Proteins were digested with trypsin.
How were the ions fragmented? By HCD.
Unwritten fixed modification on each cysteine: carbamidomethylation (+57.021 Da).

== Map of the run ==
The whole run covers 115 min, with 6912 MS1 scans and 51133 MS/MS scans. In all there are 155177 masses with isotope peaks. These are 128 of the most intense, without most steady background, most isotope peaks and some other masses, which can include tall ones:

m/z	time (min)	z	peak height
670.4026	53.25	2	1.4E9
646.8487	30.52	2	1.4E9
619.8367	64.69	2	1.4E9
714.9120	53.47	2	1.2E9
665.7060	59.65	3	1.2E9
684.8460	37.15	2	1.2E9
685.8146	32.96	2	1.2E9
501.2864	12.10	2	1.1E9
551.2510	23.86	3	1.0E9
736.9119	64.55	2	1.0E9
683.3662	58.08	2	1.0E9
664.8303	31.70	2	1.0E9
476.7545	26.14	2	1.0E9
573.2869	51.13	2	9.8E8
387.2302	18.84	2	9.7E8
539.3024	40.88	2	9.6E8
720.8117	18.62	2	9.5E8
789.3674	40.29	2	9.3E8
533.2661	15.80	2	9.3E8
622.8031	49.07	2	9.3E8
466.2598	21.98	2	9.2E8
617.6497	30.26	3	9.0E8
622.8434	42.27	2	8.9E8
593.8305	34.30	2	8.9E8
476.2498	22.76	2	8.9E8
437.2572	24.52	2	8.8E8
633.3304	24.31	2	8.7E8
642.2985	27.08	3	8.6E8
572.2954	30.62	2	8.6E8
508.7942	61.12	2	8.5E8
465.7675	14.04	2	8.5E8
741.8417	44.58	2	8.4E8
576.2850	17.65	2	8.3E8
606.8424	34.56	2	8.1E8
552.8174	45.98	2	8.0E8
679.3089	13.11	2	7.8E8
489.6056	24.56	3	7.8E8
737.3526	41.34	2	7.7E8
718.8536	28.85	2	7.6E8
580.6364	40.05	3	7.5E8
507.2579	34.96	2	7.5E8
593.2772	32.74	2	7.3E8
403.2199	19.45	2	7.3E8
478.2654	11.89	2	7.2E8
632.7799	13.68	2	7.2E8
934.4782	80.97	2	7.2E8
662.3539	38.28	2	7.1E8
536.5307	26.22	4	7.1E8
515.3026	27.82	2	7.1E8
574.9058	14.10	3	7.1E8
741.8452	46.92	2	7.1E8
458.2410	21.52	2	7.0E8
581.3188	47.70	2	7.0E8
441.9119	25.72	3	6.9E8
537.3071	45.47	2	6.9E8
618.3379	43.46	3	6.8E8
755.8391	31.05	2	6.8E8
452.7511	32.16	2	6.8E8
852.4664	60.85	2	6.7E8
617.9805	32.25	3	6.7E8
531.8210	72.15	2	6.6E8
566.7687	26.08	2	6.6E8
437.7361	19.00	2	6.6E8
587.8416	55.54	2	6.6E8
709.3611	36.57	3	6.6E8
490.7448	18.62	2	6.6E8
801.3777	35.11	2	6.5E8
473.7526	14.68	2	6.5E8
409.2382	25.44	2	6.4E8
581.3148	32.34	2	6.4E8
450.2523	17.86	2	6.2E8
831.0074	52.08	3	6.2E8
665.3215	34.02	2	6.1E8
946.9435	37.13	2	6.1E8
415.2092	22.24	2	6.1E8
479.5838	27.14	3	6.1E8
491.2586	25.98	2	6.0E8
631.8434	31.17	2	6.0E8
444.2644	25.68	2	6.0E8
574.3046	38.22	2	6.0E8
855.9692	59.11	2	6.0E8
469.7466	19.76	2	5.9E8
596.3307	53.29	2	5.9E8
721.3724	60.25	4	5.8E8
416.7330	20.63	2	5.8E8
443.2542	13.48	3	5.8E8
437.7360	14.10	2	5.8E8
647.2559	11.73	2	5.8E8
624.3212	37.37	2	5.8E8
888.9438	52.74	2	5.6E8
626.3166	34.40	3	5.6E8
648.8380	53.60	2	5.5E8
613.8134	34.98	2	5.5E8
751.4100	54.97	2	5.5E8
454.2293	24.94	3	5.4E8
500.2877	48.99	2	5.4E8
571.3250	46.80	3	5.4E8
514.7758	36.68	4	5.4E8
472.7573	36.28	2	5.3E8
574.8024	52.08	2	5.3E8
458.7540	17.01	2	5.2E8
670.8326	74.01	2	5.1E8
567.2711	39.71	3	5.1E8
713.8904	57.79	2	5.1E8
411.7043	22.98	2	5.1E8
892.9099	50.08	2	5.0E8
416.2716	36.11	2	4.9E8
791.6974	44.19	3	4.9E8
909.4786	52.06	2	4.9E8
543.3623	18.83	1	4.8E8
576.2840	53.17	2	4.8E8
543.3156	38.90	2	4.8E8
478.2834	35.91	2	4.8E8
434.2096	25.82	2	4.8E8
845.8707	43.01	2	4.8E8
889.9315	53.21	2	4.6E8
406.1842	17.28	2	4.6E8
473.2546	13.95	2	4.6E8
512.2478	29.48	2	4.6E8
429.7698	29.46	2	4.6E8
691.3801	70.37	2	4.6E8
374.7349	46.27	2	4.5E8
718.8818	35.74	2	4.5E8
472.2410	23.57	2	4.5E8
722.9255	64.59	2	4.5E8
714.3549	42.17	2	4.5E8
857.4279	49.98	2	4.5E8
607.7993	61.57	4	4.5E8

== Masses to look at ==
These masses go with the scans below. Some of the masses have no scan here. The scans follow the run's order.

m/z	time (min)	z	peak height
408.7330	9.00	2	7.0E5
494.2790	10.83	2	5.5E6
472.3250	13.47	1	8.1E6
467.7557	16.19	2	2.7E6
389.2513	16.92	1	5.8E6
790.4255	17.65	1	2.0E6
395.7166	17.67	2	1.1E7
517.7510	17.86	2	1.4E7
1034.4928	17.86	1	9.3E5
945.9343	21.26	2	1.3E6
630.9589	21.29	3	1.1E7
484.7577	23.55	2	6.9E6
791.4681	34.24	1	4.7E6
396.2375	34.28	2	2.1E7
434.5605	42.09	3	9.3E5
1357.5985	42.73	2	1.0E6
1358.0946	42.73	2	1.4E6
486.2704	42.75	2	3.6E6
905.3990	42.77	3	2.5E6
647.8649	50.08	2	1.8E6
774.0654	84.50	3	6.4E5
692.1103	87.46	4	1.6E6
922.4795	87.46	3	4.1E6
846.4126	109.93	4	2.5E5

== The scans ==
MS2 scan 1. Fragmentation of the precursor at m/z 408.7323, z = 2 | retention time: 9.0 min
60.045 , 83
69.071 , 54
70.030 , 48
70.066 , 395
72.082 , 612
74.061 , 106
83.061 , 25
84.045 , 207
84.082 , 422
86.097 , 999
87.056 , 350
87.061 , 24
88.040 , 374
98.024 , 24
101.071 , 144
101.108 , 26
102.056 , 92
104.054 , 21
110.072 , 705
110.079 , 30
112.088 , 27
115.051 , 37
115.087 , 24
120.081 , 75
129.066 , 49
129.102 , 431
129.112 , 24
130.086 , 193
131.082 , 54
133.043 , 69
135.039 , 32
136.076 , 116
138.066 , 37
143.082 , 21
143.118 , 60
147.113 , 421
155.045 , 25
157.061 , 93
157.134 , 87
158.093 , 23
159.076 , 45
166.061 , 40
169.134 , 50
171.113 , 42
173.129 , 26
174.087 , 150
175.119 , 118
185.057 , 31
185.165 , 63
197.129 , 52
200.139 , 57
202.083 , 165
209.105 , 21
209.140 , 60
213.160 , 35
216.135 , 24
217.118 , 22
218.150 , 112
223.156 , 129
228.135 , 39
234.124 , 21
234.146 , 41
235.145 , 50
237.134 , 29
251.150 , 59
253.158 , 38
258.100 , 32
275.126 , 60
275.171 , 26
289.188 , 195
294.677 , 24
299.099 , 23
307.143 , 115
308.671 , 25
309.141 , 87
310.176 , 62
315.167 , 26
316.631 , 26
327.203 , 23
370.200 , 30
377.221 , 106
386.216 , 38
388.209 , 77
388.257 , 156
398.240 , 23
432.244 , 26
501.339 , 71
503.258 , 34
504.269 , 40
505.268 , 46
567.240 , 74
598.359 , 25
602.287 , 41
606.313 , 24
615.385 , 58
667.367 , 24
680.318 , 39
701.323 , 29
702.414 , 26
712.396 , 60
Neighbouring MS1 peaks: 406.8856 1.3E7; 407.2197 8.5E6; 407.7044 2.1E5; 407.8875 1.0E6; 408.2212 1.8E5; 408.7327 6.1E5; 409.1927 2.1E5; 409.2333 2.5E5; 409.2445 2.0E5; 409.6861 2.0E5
Top candidate: NSNIVAAK - near certain
Peak identities:
147.113,y1
218.150,y2
289.188,y3
388.257,y4
501.339,y5
615.385,y6
702.414,y7
202.083,b2
129.102,y1-H2O
130.086,y1-NH3
200.139,y2-H2O
598.359,y6-NH3
185.057,b2-NH3
299.099,b3-NH3
87.056,a1
174.087,a2
315.167,int SNI
327.203,int NIV
398.240,int NIVA
60.045,imm. S
72.082,imm. V
84.082,imm. K-NH3
86.097,imm. L/I
101.108,imm. K

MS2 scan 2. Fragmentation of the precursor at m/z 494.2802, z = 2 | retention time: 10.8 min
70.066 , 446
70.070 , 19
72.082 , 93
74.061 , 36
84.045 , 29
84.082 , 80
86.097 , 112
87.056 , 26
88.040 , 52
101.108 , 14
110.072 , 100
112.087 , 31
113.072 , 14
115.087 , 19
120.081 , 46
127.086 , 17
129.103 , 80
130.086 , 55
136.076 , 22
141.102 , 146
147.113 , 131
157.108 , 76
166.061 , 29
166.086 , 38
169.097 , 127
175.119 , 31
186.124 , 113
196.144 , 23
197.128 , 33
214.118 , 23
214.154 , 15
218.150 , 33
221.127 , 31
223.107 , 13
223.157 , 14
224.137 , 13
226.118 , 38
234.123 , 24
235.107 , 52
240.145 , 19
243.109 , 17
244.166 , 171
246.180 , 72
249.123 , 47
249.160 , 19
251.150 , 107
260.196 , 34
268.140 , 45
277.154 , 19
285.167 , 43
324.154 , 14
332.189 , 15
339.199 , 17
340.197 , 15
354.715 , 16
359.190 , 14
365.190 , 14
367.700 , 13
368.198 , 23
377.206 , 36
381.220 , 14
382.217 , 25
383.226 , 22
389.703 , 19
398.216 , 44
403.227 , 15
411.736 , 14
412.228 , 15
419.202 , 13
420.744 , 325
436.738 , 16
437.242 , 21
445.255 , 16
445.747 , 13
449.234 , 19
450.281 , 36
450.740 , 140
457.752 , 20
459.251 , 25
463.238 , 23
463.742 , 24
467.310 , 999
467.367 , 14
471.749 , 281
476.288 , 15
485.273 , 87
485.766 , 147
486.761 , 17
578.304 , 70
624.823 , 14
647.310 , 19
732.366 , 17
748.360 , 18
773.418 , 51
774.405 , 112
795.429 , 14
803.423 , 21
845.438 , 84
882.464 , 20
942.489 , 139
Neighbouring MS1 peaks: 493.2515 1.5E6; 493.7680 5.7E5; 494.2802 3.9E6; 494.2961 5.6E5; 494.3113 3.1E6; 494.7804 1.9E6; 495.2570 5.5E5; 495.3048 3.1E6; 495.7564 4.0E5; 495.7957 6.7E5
Top candidate: no confident match

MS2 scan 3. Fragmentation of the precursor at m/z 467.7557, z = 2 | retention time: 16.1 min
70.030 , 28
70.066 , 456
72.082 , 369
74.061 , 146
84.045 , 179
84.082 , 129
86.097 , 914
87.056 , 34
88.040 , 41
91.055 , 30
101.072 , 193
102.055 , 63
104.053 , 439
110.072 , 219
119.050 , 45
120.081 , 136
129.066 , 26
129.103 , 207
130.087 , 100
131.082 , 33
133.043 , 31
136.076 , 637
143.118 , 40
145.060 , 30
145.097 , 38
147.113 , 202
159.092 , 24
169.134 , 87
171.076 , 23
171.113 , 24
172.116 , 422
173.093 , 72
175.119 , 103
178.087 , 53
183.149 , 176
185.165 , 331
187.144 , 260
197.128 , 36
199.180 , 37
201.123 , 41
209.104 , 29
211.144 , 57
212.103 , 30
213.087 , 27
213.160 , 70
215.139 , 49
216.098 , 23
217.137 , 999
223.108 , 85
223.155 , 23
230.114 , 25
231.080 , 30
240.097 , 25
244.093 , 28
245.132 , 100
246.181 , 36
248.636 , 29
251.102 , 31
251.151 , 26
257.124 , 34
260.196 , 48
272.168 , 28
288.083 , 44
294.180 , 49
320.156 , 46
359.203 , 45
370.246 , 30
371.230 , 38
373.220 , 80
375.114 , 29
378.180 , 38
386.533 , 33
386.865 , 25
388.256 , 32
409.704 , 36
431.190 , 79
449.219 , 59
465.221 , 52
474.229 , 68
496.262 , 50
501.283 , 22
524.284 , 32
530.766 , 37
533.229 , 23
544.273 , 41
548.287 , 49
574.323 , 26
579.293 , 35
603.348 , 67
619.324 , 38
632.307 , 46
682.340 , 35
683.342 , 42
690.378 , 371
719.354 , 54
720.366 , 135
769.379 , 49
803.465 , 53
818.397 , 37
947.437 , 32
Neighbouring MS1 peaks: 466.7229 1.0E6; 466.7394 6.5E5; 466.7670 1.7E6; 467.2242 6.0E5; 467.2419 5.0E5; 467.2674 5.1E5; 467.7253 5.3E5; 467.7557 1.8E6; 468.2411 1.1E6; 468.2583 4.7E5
Top candidate: MISSQQLK - near certain
Peak identities:
147.113,y1
260.196,y2
388.256,y3
603.348,y5
690.378,y6
803.465,y7
245.132,b2
129.103,y1-H2O
130.087,y1-NH3
370.246,y3-H2O
371.230,y3-NH3
217.137,a2
431.190,int SSQQ
84.045,imm. Q-NH3
84.082,imm. K-NH3
86.097,imm. L/I
101.072,imm. Q
104.053,imm. M

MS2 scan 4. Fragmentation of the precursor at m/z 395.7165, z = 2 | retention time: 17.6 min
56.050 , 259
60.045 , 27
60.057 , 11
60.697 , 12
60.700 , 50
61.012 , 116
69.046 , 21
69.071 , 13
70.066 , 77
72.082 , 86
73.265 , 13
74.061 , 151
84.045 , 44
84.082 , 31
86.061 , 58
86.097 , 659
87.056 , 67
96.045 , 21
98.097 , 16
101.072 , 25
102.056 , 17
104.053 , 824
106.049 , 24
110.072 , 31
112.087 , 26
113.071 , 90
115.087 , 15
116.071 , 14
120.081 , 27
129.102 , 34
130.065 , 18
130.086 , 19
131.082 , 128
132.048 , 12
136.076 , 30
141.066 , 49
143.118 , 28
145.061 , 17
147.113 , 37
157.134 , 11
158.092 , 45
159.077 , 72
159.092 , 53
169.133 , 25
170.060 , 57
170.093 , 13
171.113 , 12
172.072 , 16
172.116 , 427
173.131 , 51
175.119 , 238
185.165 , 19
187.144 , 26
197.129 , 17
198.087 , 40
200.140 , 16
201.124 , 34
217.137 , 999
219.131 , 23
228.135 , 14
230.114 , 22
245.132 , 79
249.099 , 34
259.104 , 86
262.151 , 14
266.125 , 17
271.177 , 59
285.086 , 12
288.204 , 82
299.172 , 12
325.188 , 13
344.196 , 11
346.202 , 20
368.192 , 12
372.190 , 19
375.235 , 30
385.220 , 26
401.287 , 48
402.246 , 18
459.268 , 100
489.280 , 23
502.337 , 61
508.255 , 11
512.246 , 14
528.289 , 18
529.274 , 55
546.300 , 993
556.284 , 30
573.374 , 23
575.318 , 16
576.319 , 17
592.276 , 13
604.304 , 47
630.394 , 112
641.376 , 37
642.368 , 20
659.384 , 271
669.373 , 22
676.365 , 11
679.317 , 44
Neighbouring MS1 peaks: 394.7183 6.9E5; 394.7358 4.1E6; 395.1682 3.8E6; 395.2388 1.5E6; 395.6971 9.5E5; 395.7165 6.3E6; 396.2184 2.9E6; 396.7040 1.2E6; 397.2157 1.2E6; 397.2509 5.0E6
Top candidate: MLSGNLR - near certain
Peak identities:
175.119,y1
288.204,y2
402.246,y3
459.268,y4
546.300,y5
659.384,y6
245.132,b2
158.092,y1-NH3
271.177,y2-NH3
385.220,y3-NH3
528.289,y5-H2O
529.274,y5-NH3
641.376,y6-H2O
217.137,a2
145.061,int SG
172.072,int GN
200.140,int NL-CO
201.124,int LS
228.135,int NL
259.104,int SGN
372.190,int LSGN
60.045,imm. S
86.097,imm. L/I
87.056,imm. N
104.053,imm. M
112.087,imm. R-NH3

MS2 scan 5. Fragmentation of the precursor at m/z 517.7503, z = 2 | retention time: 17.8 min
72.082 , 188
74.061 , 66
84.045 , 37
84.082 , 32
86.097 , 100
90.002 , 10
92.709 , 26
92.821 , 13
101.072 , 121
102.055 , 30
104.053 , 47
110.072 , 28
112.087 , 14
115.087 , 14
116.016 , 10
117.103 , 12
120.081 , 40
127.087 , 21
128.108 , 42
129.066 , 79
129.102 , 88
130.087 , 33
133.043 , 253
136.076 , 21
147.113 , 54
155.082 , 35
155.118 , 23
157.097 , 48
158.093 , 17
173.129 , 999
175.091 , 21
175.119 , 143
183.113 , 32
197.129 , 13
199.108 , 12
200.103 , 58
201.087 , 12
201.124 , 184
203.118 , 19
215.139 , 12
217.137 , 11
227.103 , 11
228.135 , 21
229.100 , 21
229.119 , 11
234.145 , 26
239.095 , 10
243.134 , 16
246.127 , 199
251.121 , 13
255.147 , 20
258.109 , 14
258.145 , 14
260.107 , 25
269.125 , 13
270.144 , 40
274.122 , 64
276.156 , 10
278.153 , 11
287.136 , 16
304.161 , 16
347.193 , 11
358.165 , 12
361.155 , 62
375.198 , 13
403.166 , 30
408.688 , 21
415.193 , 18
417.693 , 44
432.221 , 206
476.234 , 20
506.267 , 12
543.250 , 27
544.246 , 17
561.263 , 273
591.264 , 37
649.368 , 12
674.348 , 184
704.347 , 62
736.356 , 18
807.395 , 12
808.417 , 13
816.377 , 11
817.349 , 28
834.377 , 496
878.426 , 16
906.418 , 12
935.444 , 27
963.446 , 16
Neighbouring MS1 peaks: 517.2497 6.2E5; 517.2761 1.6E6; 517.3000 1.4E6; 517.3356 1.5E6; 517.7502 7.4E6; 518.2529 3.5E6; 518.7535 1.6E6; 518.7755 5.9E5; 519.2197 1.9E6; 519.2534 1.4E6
Top candidate: TVCLEGAER - near certain
Peak identities:
175.119,y1
304.161,y2
375.198,y3
432.221,y4
561.263,y5
674.348,y6
834.377,y7
417.693,y7²⁺
201.124,b2
361.155,b3
158.093,y1-NH3
287.136,y2-NH3
415.193,y4-NH3
543.250,y5-H2O
817.349,y7-NH3
408.688,y7-H2O²⁺
183.113,b2-H2O
74.061,a1
173.129,a2
101.072,int GA-CO
129.066,int GA
201.087,int AE
215.139,int LE-CO
243.134,int LE
246.127,int CL-CO
258.109,int EGA
260.107,int VC
274.122,int CL
403.166,int CLE
72.082,imm. V
84.045,imm. E-H2O
86.097,imm. L/I
102.055,imm. E
112.087,imm. R-NH3
133.043,imm. C(cam)

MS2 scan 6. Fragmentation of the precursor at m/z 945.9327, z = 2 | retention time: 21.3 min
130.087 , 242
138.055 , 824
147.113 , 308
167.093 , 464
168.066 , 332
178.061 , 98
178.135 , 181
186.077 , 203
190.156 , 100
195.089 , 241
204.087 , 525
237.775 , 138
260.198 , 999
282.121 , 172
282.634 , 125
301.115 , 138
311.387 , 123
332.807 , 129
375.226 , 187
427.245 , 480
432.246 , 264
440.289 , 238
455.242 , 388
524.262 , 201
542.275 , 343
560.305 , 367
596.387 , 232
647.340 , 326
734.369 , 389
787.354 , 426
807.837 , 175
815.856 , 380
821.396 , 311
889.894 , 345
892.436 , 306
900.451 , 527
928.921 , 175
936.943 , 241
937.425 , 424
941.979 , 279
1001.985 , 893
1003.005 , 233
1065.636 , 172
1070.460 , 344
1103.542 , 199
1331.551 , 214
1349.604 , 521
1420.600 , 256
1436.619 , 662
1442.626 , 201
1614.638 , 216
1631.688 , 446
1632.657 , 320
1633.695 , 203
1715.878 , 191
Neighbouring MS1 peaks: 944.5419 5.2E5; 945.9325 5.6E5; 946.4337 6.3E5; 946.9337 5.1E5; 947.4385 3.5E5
Top candidate: LFGHSGGDNNASSSGAGDIK - near certain
Peak identities:
147.113,y1
260.198,y2
375.226,y3
432.246,y4
560.305,y6
647.340,y7
734.369,y8
821.396,y9
892.436,y10
1349.604,y15
1436.619,y16
787.354,y17²⁺
815.856,y18²⁺
455.242,b4
542.275,b5
1070.460,b11
1331.551,b14
1631.688,b18
130.087,y1-NH3
524.262,b5-H2O
1614.638,b18-NH3
807.837,b18-NH3²⁺
427.245,a4
936.943,precursor-H2O²⁺
937.425,precursor-NH3²⁺
167.093,int GH-CO
195.089,int GH
282.121,int GHS
301.115,int GAGD

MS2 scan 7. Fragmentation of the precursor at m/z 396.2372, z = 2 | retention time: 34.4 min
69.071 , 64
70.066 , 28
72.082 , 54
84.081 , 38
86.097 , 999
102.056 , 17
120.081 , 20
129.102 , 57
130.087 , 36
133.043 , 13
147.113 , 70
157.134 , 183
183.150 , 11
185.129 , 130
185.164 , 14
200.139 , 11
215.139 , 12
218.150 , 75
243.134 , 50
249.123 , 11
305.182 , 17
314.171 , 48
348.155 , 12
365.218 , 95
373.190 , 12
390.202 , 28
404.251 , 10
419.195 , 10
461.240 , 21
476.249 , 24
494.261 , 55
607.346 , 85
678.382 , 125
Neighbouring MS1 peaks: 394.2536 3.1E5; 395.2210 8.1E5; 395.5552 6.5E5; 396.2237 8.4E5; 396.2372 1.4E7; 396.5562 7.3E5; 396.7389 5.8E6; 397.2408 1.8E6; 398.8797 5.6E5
Top candidate: IAIEFAK - near certain
Peak identities:
147.113,y1
218.150,y2
365.218,y3
494.261,y4
607.346,y5
678.382,y6
185.129,b2
129.102,y1-H2O
130.087,y1-NH3
200.139,y2-H2O
476.249,y4-H2O
157.134,a2
215.139,int IE-CO
243.134,int IE
314.171,int AIE
348.155,int EFA
390.202,int IEF
461.240,int AIEF
84.081,imm. K-NH3
86.097,imm. L/I
102.056,imm. E
120.081,imm. F

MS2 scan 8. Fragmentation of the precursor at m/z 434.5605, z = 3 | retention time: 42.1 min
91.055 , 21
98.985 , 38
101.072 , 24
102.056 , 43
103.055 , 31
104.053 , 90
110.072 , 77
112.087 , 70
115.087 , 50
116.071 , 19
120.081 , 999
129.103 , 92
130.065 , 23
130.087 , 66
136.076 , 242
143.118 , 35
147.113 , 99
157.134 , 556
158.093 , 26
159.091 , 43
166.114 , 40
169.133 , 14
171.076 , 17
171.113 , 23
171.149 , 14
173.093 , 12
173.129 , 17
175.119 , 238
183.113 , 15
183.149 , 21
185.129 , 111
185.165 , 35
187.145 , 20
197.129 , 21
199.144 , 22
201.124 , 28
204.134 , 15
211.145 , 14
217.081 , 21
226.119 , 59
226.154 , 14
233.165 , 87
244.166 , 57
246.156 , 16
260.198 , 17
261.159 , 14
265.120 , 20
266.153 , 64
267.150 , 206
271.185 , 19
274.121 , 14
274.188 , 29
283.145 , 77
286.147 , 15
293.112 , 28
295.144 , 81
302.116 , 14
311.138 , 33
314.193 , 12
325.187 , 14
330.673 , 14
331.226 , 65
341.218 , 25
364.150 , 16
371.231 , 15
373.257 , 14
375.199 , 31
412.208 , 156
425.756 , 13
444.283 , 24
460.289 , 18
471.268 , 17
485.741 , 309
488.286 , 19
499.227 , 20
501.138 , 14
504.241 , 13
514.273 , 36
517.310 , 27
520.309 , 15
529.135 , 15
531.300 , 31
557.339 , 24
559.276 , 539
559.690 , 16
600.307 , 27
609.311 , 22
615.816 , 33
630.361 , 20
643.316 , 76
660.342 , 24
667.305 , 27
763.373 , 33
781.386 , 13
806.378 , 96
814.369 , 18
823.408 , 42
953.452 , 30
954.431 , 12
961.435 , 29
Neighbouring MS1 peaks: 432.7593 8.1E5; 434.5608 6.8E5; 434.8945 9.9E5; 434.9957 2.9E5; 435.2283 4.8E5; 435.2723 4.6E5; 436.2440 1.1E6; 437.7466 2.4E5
Top candidate: ALFFYEAERR - near certain
Peak identities:
175.119,y1
166.114,y2²⁺
531.300,y4
266.153,y4²⁺
660.342,y5
330.673,y5²⁺
823.408,y6
412.208,y6²⁺
485.741,y7²⁺
559.276,y8²⁺
615.816,y9²⁺
185.129,b2
158.093,y1-NH3
314.193,y2-NH3
514.273,y4-NH3
643.316,y5-NH3
806.378,y6-NH3
157.134,a2
233.165,int LF-CO
261.159,int LF
265.120,int YE-CO
267.150,int FF-CO
283.145,int FY-CO
293.112,int YE
295.144,int FF
311.138,int FY
364.150,int YEA
102.056,imm. E
112.087,imm. R-NH3
120.081,imm. F
136.076,imm. Y

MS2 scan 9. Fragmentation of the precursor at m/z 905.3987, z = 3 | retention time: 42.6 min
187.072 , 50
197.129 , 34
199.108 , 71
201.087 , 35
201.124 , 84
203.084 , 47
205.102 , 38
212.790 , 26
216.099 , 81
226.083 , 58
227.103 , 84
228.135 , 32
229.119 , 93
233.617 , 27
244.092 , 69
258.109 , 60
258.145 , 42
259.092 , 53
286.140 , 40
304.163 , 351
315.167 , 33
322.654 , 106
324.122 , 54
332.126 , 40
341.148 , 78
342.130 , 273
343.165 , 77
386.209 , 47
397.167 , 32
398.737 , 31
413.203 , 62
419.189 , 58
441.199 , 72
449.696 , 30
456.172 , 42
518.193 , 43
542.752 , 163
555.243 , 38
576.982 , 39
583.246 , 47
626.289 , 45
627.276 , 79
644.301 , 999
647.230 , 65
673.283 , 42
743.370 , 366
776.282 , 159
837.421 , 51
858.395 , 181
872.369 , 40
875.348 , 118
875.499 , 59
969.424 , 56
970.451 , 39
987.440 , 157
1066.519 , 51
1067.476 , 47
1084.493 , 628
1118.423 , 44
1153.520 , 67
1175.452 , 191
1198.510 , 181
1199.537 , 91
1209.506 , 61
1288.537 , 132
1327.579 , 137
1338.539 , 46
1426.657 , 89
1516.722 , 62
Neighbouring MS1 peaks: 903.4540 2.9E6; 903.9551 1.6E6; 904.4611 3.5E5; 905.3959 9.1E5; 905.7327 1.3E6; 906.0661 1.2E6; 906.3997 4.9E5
Top candidate: MAEGEEEVQDGIVENPEDVPQDER - near certain
Peak identities:
304.163,y2
419.189,y3
644.301,y5
322.654,y5²⁺
743.370,y6
858.395,y7
987.440,y8
1084.493,y9
542.752,y9²⁺
1327.579,y11
1426.657,y12
203.084,b2
332.126,b3
518.193,b5
647.230,b6
776.282,b7
875.348,b8
1118.423,b10
1175.452,b11
1288.537,b12
626.289,y5-H2O
627.276,y5-NH3
969.424,y8-H2O
187.072,int EG
197.129,int VP
199.108,int PE-CO
201.087,int AE
201.124,int EV-CO
216.099,int QD-CO
227.103,int PE
228.135,int VQ
229.119,int EV
244.092,int QD
258.109,int AEG
259.092,int EE
286.140,int DGI
324.122,int PED-H2O
341.148,int ENP
342.130,int PED
343.165,int VQD
441.199,int PEDV
456.172,int NPED

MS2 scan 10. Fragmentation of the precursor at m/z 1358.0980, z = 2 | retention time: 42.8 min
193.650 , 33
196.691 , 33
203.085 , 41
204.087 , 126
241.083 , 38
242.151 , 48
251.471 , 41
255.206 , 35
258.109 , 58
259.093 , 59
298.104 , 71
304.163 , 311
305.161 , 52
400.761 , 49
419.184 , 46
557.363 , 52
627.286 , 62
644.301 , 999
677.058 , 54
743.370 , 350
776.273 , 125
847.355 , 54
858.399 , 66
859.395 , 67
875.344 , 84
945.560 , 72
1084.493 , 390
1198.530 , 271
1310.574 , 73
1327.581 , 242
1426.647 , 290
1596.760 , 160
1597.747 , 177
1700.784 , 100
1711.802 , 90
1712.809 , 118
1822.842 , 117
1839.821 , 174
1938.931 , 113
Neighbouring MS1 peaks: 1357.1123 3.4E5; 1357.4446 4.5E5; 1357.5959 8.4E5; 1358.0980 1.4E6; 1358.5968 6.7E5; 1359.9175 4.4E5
Top candidate: MAEGEEEVQDGIVENPEDVPQDER picked at isotope +1 - near certain
Peak identities:
304.163,y2
419.184,y3
644.301,y5
743.370,y6
858.399,y7
1084.493,y9
1198.530,y10
1327.581,y11
1426.647,y12
1596.760,y14
1711.802,y15
1839.821,y16
1938.931,y17
203.085,b2
776.273,b7
875.344,b8
627.286,y5-NH3
1310.574,y11-NH3
1822.842,y16-NH3
847.355,a8
241.083,int EE-H2O
258.109,int AEG
259.093,int EE
859.395,y7 13C
1712.809,y15 13C

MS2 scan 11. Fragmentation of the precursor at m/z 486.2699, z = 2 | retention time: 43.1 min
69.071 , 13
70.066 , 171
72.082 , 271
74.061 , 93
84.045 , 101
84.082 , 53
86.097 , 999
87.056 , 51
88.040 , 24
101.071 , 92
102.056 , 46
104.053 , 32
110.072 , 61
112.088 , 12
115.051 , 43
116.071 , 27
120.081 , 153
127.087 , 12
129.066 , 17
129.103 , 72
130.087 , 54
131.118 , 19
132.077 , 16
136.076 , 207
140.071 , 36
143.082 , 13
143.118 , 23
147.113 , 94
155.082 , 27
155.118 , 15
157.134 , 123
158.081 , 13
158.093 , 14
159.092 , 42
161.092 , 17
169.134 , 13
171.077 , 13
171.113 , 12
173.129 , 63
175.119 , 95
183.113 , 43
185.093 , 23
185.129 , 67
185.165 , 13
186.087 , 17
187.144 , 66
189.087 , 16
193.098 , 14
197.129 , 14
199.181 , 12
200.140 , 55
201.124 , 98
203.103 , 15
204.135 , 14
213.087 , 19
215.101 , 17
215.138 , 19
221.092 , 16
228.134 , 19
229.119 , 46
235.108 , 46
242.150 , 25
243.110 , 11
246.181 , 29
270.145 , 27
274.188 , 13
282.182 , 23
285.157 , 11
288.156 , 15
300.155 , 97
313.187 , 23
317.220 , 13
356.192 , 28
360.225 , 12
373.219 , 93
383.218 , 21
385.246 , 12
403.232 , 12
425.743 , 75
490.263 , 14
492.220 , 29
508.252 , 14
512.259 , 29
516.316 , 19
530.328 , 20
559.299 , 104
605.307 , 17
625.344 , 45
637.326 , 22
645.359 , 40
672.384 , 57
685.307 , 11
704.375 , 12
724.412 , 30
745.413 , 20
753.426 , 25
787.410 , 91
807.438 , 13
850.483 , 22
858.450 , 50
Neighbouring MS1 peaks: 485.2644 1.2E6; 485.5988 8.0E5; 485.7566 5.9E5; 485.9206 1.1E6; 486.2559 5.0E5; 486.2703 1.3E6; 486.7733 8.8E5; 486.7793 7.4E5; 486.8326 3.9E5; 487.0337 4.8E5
Top candidate: LADIWPTR - near certain
Peak identities:
175.119,y1
373.219,y3
559.299,y4
672.384,y5
787.410,y6
858.450,y7
185.129,b2
300.155,b3
158.093,y1-NH3
356.192,y3-NH3
157.134,a2
70.066,imm. P
74.061,imm. T
86.097,imm. L/I
88.040,imm. D
112.088,imm. R-NH3
159.092,imm. W

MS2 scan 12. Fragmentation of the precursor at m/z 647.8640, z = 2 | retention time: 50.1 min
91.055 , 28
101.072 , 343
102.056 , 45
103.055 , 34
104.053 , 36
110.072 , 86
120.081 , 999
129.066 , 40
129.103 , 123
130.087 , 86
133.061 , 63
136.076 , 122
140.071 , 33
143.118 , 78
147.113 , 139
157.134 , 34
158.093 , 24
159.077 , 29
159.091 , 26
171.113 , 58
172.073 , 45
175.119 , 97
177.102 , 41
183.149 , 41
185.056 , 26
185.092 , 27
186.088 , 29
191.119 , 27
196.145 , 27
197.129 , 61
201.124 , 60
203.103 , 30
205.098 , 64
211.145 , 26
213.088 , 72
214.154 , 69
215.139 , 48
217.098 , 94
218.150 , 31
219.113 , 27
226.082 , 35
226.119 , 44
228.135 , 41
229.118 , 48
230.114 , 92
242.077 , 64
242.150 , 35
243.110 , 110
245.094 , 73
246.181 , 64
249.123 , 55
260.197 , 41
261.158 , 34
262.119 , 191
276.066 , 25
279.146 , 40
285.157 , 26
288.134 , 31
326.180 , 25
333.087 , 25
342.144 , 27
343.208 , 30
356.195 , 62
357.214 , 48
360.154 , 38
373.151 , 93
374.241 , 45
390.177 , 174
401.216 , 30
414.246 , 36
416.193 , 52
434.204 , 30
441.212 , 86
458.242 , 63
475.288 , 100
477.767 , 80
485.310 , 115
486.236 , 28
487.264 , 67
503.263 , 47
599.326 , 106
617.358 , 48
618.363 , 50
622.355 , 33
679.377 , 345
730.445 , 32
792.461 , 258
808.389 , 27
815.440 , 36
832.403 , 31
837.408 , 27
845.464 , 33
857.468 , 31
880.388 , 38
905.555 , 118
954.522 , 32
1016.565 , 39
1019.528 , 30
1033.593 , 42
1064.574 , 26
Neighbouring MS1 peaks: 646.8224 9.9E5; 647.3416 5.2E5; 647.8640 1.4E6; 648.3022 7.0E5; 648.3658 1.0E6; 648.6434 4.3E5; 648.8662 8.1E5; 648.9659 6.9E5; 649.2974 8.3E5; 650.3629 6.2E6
Top candidate: FNQLIGFTQVK - near certain
Peak identities:
147.113,y1
246.181,y2
374.241,y3
475.288,y4
622.355,y5
679.377,y6
792.461,y7
262.119,b2
390.177,b3
503.263,b4
129.103,y1-H2O
130.087,y1-NH3
357.214,y3-NH3
245.094,b2-NH3
373.151,b3-NH3
486.236,b4-NH3
143.118,int IG-CO
171.113,int IG
177.102,int GF-CO
205.098,int GF
214.154,int QL-CO
228.135,int QV
230.114,int TQ
242.150,int QL
243.110,int NQ
249.123,int FT
356.195,int NQL
434.204,int GFTQ
101.072,imm. Q
120.081,imm. F

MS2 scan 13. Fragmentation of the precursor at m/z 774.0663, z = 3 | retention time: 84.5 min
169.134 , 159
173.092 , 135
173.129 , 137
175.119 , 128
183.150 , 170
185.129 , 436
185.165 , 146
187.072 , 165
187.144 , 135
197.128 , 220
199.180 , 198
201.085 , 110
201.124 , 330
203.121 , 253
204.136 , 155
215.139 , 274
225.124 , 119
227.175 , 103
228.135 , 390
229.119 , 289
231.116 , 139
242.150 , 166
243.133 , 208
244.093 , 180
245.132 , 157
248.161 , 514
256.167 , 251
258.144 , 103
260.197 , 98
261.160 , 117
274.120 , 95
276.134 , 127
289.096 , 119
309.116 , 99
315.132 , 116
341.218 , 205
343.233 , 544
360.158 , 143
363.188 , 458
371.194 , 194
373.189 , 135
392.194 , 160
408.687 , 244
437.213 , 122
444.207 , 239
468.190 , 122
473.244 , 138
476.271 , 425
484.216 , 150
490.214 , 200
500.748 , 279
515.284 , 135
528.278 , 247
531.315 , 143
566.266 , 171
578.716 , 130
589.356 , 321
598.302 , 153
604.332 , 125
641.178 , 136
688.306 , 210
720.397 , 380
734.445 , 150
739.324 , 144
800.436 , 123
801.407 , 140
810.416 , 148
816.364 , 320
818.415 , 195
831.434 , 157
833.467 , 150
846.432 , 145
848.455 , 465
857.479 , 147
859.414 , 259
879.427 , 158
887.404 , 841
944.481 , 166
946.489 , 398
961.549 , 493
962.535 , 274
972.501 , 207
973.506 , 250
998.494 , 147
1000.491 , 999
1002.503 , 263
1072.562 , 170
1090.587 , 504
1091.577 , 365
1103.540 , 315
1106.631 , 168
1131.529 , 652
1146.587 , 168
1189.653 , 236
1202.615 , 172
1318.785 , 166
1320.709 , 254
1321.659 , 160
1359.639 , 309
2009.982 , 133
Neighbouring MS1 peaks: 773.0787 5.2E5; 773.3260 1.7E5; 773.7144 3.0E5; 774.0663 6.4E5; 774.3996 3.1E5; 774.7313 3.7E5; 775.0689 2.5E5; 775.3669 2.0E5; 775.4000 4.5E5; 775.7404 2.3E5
Top candidate: LREECQALMVELQMLLDTK - near certain
Peak identities:
248.161,y2
363.188,y3
476.271,y4
589.356,y5
720.397,y6
848.455,y7
1090.587,y9
1189.653,y10
528.278,b4
688.306,b5
816.364,b6
408.687,b6²⁺
887.404,b7
444.207,b7²⁺
1000.491,b8
500.748,b8²⁺
1131.529,b9
566.266,b9²⁺
1359.639,b11
173.092,y3-H2O²⁺
831.434,y7-NH3
1072.562,y9-H2O
859.414,a7
1103.540,a9
360.158,int MVE
371.194,int ELQ
373.189,int LQM
473.244,int LMVE

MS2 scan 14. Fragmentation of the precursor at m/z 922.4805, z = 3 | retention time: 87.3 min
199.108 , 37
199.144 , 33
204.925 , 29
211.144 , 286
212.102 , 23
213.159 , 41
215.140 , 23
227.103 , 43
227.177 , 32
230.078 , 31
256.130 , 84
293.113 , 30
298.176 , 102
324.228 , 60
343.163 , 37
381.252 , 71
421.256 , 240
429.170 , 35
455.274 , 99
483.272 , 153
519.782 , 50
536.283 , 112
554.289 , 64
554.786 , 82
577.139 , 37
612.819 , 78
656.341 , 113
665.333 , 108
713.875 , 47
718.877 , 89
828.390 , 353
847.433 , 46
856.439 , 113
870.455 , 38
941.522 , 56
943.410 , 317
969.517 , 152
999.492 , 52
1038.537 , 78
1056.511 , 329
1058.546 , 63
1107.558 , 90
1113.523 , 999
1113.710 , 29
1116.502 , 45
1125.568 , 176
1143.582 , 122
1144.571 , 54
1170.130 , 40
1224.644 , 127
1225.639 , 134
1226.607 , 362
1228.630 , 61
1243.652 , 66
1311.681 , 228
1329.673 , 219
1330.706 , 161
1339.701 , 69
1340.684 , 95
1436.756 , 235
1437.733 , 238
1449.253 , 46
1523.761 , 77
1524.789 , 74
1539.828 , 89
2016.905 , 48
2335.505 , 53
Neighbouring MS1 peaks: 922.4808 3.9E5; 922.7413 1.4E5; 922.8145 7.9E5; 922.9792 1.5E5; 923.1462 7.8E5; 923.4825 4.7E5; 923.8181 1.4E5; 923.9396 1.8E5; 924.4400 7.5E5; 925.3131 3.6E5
Top candidate: VVFHPEFLSSVSPLIGLDYEDFVR - near certain
Peak identities:
421.256,y3
536.283,y4
665.333,y5
828.390,y6
943.410,y7
1056.511,y8
1113.523,y9
1226.607,y10
1339.701,y11
1436.756,y12
718.877,y12²⁺
1523.761,y13
199.144,b2
483.272,b4
856.439,b7
969.517,b8
1143.582,b10
1329.673,b12
713.875,b13²⁺
1539.828,b14
1038.537,b9-H2O
519.782,b9-H2O²⁺
1125.568,b10-H2O
1224.644,b11-H2O
612.819,b11-H2O²⁺
1311.681,b12-H2O
656.341,b12-H2O²⁺
455.274,a4
941.522,a8
199.108,int PE-CO
211.144,int PL
227.103,int PE
227.177,int LI
293.113,int YE
298.176,int SPL
324.228,int PLI
381.252,int PLIG
1225.639,b11-H2O 13C

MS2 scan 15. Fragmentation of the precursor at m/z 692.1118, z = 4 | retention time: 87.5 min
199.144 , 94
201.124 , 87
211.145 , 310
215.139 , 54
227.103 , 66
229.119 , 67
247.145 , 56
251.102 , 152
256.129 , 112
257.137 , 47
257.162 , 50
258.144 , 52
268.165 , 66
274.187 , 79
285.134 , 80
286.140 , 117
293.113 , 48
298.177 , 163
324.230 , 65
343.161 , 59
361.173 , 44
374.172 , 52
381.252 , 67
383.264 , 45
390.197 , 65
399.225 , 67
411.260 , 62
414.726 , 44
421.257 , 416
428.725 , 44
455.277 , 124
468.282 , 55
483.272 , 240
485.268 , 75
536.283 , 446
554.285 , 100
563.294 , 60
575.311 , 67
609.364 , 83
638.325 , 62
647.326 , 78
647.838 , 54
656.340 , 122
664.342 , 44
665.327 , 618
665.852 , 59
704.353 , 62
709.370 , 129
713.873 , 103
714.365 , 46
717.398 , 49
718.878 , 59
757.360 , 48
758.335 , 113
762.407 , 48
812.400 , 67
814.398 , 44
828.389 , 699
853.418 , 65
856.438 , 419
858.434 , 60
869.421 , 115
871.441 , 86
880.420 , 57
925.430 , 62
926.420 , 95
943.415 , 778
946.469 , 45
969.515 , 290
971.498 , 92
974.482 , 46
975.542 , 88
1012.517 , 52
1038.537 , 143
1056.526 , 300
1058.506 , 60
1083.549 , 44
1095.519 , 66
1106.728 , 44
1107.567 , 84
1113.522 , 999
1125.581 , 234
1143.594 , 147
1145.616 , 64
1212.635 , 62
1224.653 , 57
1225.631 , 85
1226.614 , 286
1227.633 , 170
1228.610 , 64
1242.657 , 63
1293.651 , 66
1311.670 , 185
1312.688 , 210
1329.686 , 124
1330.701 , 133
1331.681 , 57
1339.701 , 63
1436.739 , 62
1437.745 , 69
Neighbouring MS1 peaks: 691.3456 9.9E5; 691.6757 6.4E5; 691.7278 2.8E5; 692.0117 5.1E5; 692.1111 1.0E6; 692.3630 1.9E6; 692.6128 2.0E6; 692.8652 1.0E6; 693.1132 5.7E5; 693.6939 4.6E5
The same neutral mass as scan 14, in a different charge state and at about the same time. The peaks in common include scan 14's y5, y6, y7, y9, y10, y11, y12 and y12²⁺.
Top candidate: VVFHPEFLSSVSPLIGLDYEDFVR - near certain
Peak identities:
274.187,y2
421.257,y3
536.283,y4
665.327,y5
828.389,y6
943.415,y7
1113.522,y9
1226.614,y10
1339.701,y11
1436.739,y12
718.878,y12²⁺
199.144,b2
483.272,b4
709.370,b6
856.438,b7
428.725,b7²⁺
969.515,b8
485.268,b8²⁺
1143.594,b10
1242.657,b11
1329.686,b12
713.873,b13²⁺
257.162,y2-NH3
647.326,y5-H2O
1095.519,y9-H2O
1038.537,b9-H2O
1125.581,b10-H2O
563.294,b10-H2O²⁺
1224.653,b11-H2O
1311.670,b12-H2O
656.340,b12-H2O²⁺
455.277,a4
201.124,int LS
211.145,int PL
227.103,int PE
229.119,int LD
247.145,int VF
285.134,int FH
286.140,int GLD
293.113,int YE
298.177,int SPL
324.230,int PLI
361.173,int SSVS
374.172,int PEF
381.252,int PLIG
399.225,int IGLD
411.260,int SPLI
609.364,int PLIGLD
1330.701,b12 13C
1437.745,y12 13C

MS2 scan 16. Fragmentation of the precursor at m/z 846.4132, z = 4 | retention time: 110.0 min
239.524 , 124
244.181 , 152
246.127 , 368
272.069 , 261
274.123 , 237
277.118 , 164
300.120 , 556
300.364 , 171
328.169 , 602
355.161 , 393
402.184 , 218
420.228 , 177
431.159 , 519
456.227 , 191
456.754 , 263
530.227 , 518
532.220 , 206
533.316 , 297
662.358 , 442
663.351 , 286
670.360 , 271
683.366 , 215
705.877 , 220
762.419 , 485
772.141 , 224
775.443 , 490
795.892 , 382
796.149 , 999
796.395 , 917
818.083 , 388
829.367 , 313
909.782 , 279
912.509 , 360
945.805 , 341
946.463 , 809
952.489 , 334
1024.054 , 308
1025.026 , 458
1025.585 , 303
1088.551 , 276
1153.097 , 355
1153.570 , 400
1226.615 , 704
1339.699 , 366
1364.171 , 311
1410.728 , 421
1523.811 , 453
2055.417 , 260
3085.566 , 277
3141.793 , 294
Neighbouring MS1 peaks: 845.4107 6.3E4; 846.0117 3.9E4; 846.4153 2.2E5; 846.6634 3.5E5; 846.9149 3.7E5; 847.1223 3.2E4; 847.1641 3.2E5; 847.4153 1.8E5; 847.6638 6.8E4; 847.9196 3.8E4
Top candidate: SDPMVQCIFEESGEHIIAGAGELHLEICLK - near certain
Peak identities:
420.228,y3
533.316,y4
662.358,y5
775.443,y6
912.509,y7
456.754,y7²⁺
1025.585,y8
1339.699,y12
670.360,y12²⁺
1410.728,y13
705.877,y13²⁺
1523.811,y14
762.419,y14²⁺
1024.054,y19²⁺
1088.551,y20²⁺
1153.097,y21²⁺
1226.615,y22²⁺
818.083,y22³⁺
795.892,y28⁴⁺
300.120,b3
431.159,b4
530.227,b5
246.127,int CI-CO
274.123,int CI
277.118,int FE
328.169,int PMV
402.184,int QCI
456.227,int PMVQ
796.149,y28⁴⁺ 13C
796.395,y28⁴⁺ 13C2

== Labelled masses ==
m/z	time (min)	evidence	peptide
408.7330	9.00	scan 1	NSNIVAAK
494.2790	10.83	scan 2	unassigned
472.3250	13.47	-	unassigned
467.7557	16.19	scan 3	MISSQQLK
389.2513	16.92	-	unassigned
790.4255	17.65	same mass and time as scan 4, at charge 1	MLSGNLR
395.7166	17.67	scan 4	MLSGNLR
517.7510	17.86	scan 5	TVCLEGAER
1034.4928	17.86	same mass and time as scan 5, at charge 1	TVCLEGAER
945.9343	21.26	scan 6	LFGHSGGDNNASSSGAGDIK
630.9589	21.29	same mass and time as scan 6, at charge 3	LFGHSGGDNNASSSGAGDIK
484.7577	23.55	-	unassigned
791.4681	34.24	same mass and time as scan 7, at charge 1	IAIEFAK
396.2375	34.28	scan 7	IAIEFAK
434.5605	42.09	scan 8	ALFFYEAERR
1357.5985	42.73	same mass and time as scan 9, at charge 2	MAEGEEEVQDGIVENPEDVPQDER
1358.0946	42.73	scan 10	MAEGEEEVQDGIVENPEDVPQDER picked at isotope +1
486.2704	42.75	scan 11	LADIWPTR
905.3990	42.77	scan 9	MAEGEEEVQDGIVENPEDVPQDER
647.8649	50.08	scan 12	FNQLIGFTQVK
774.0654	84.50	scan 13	LREECQALMVELQMLLDTK
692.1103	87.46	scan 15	VVFHPEFLSSVSPLIGLDYEDFVR
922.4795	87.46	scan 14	VVFHPEFLSSVSPLIGLDYEDFVR
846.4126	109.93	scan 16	SDPMVQCIFEESGEHIIAGAGELHLEICLK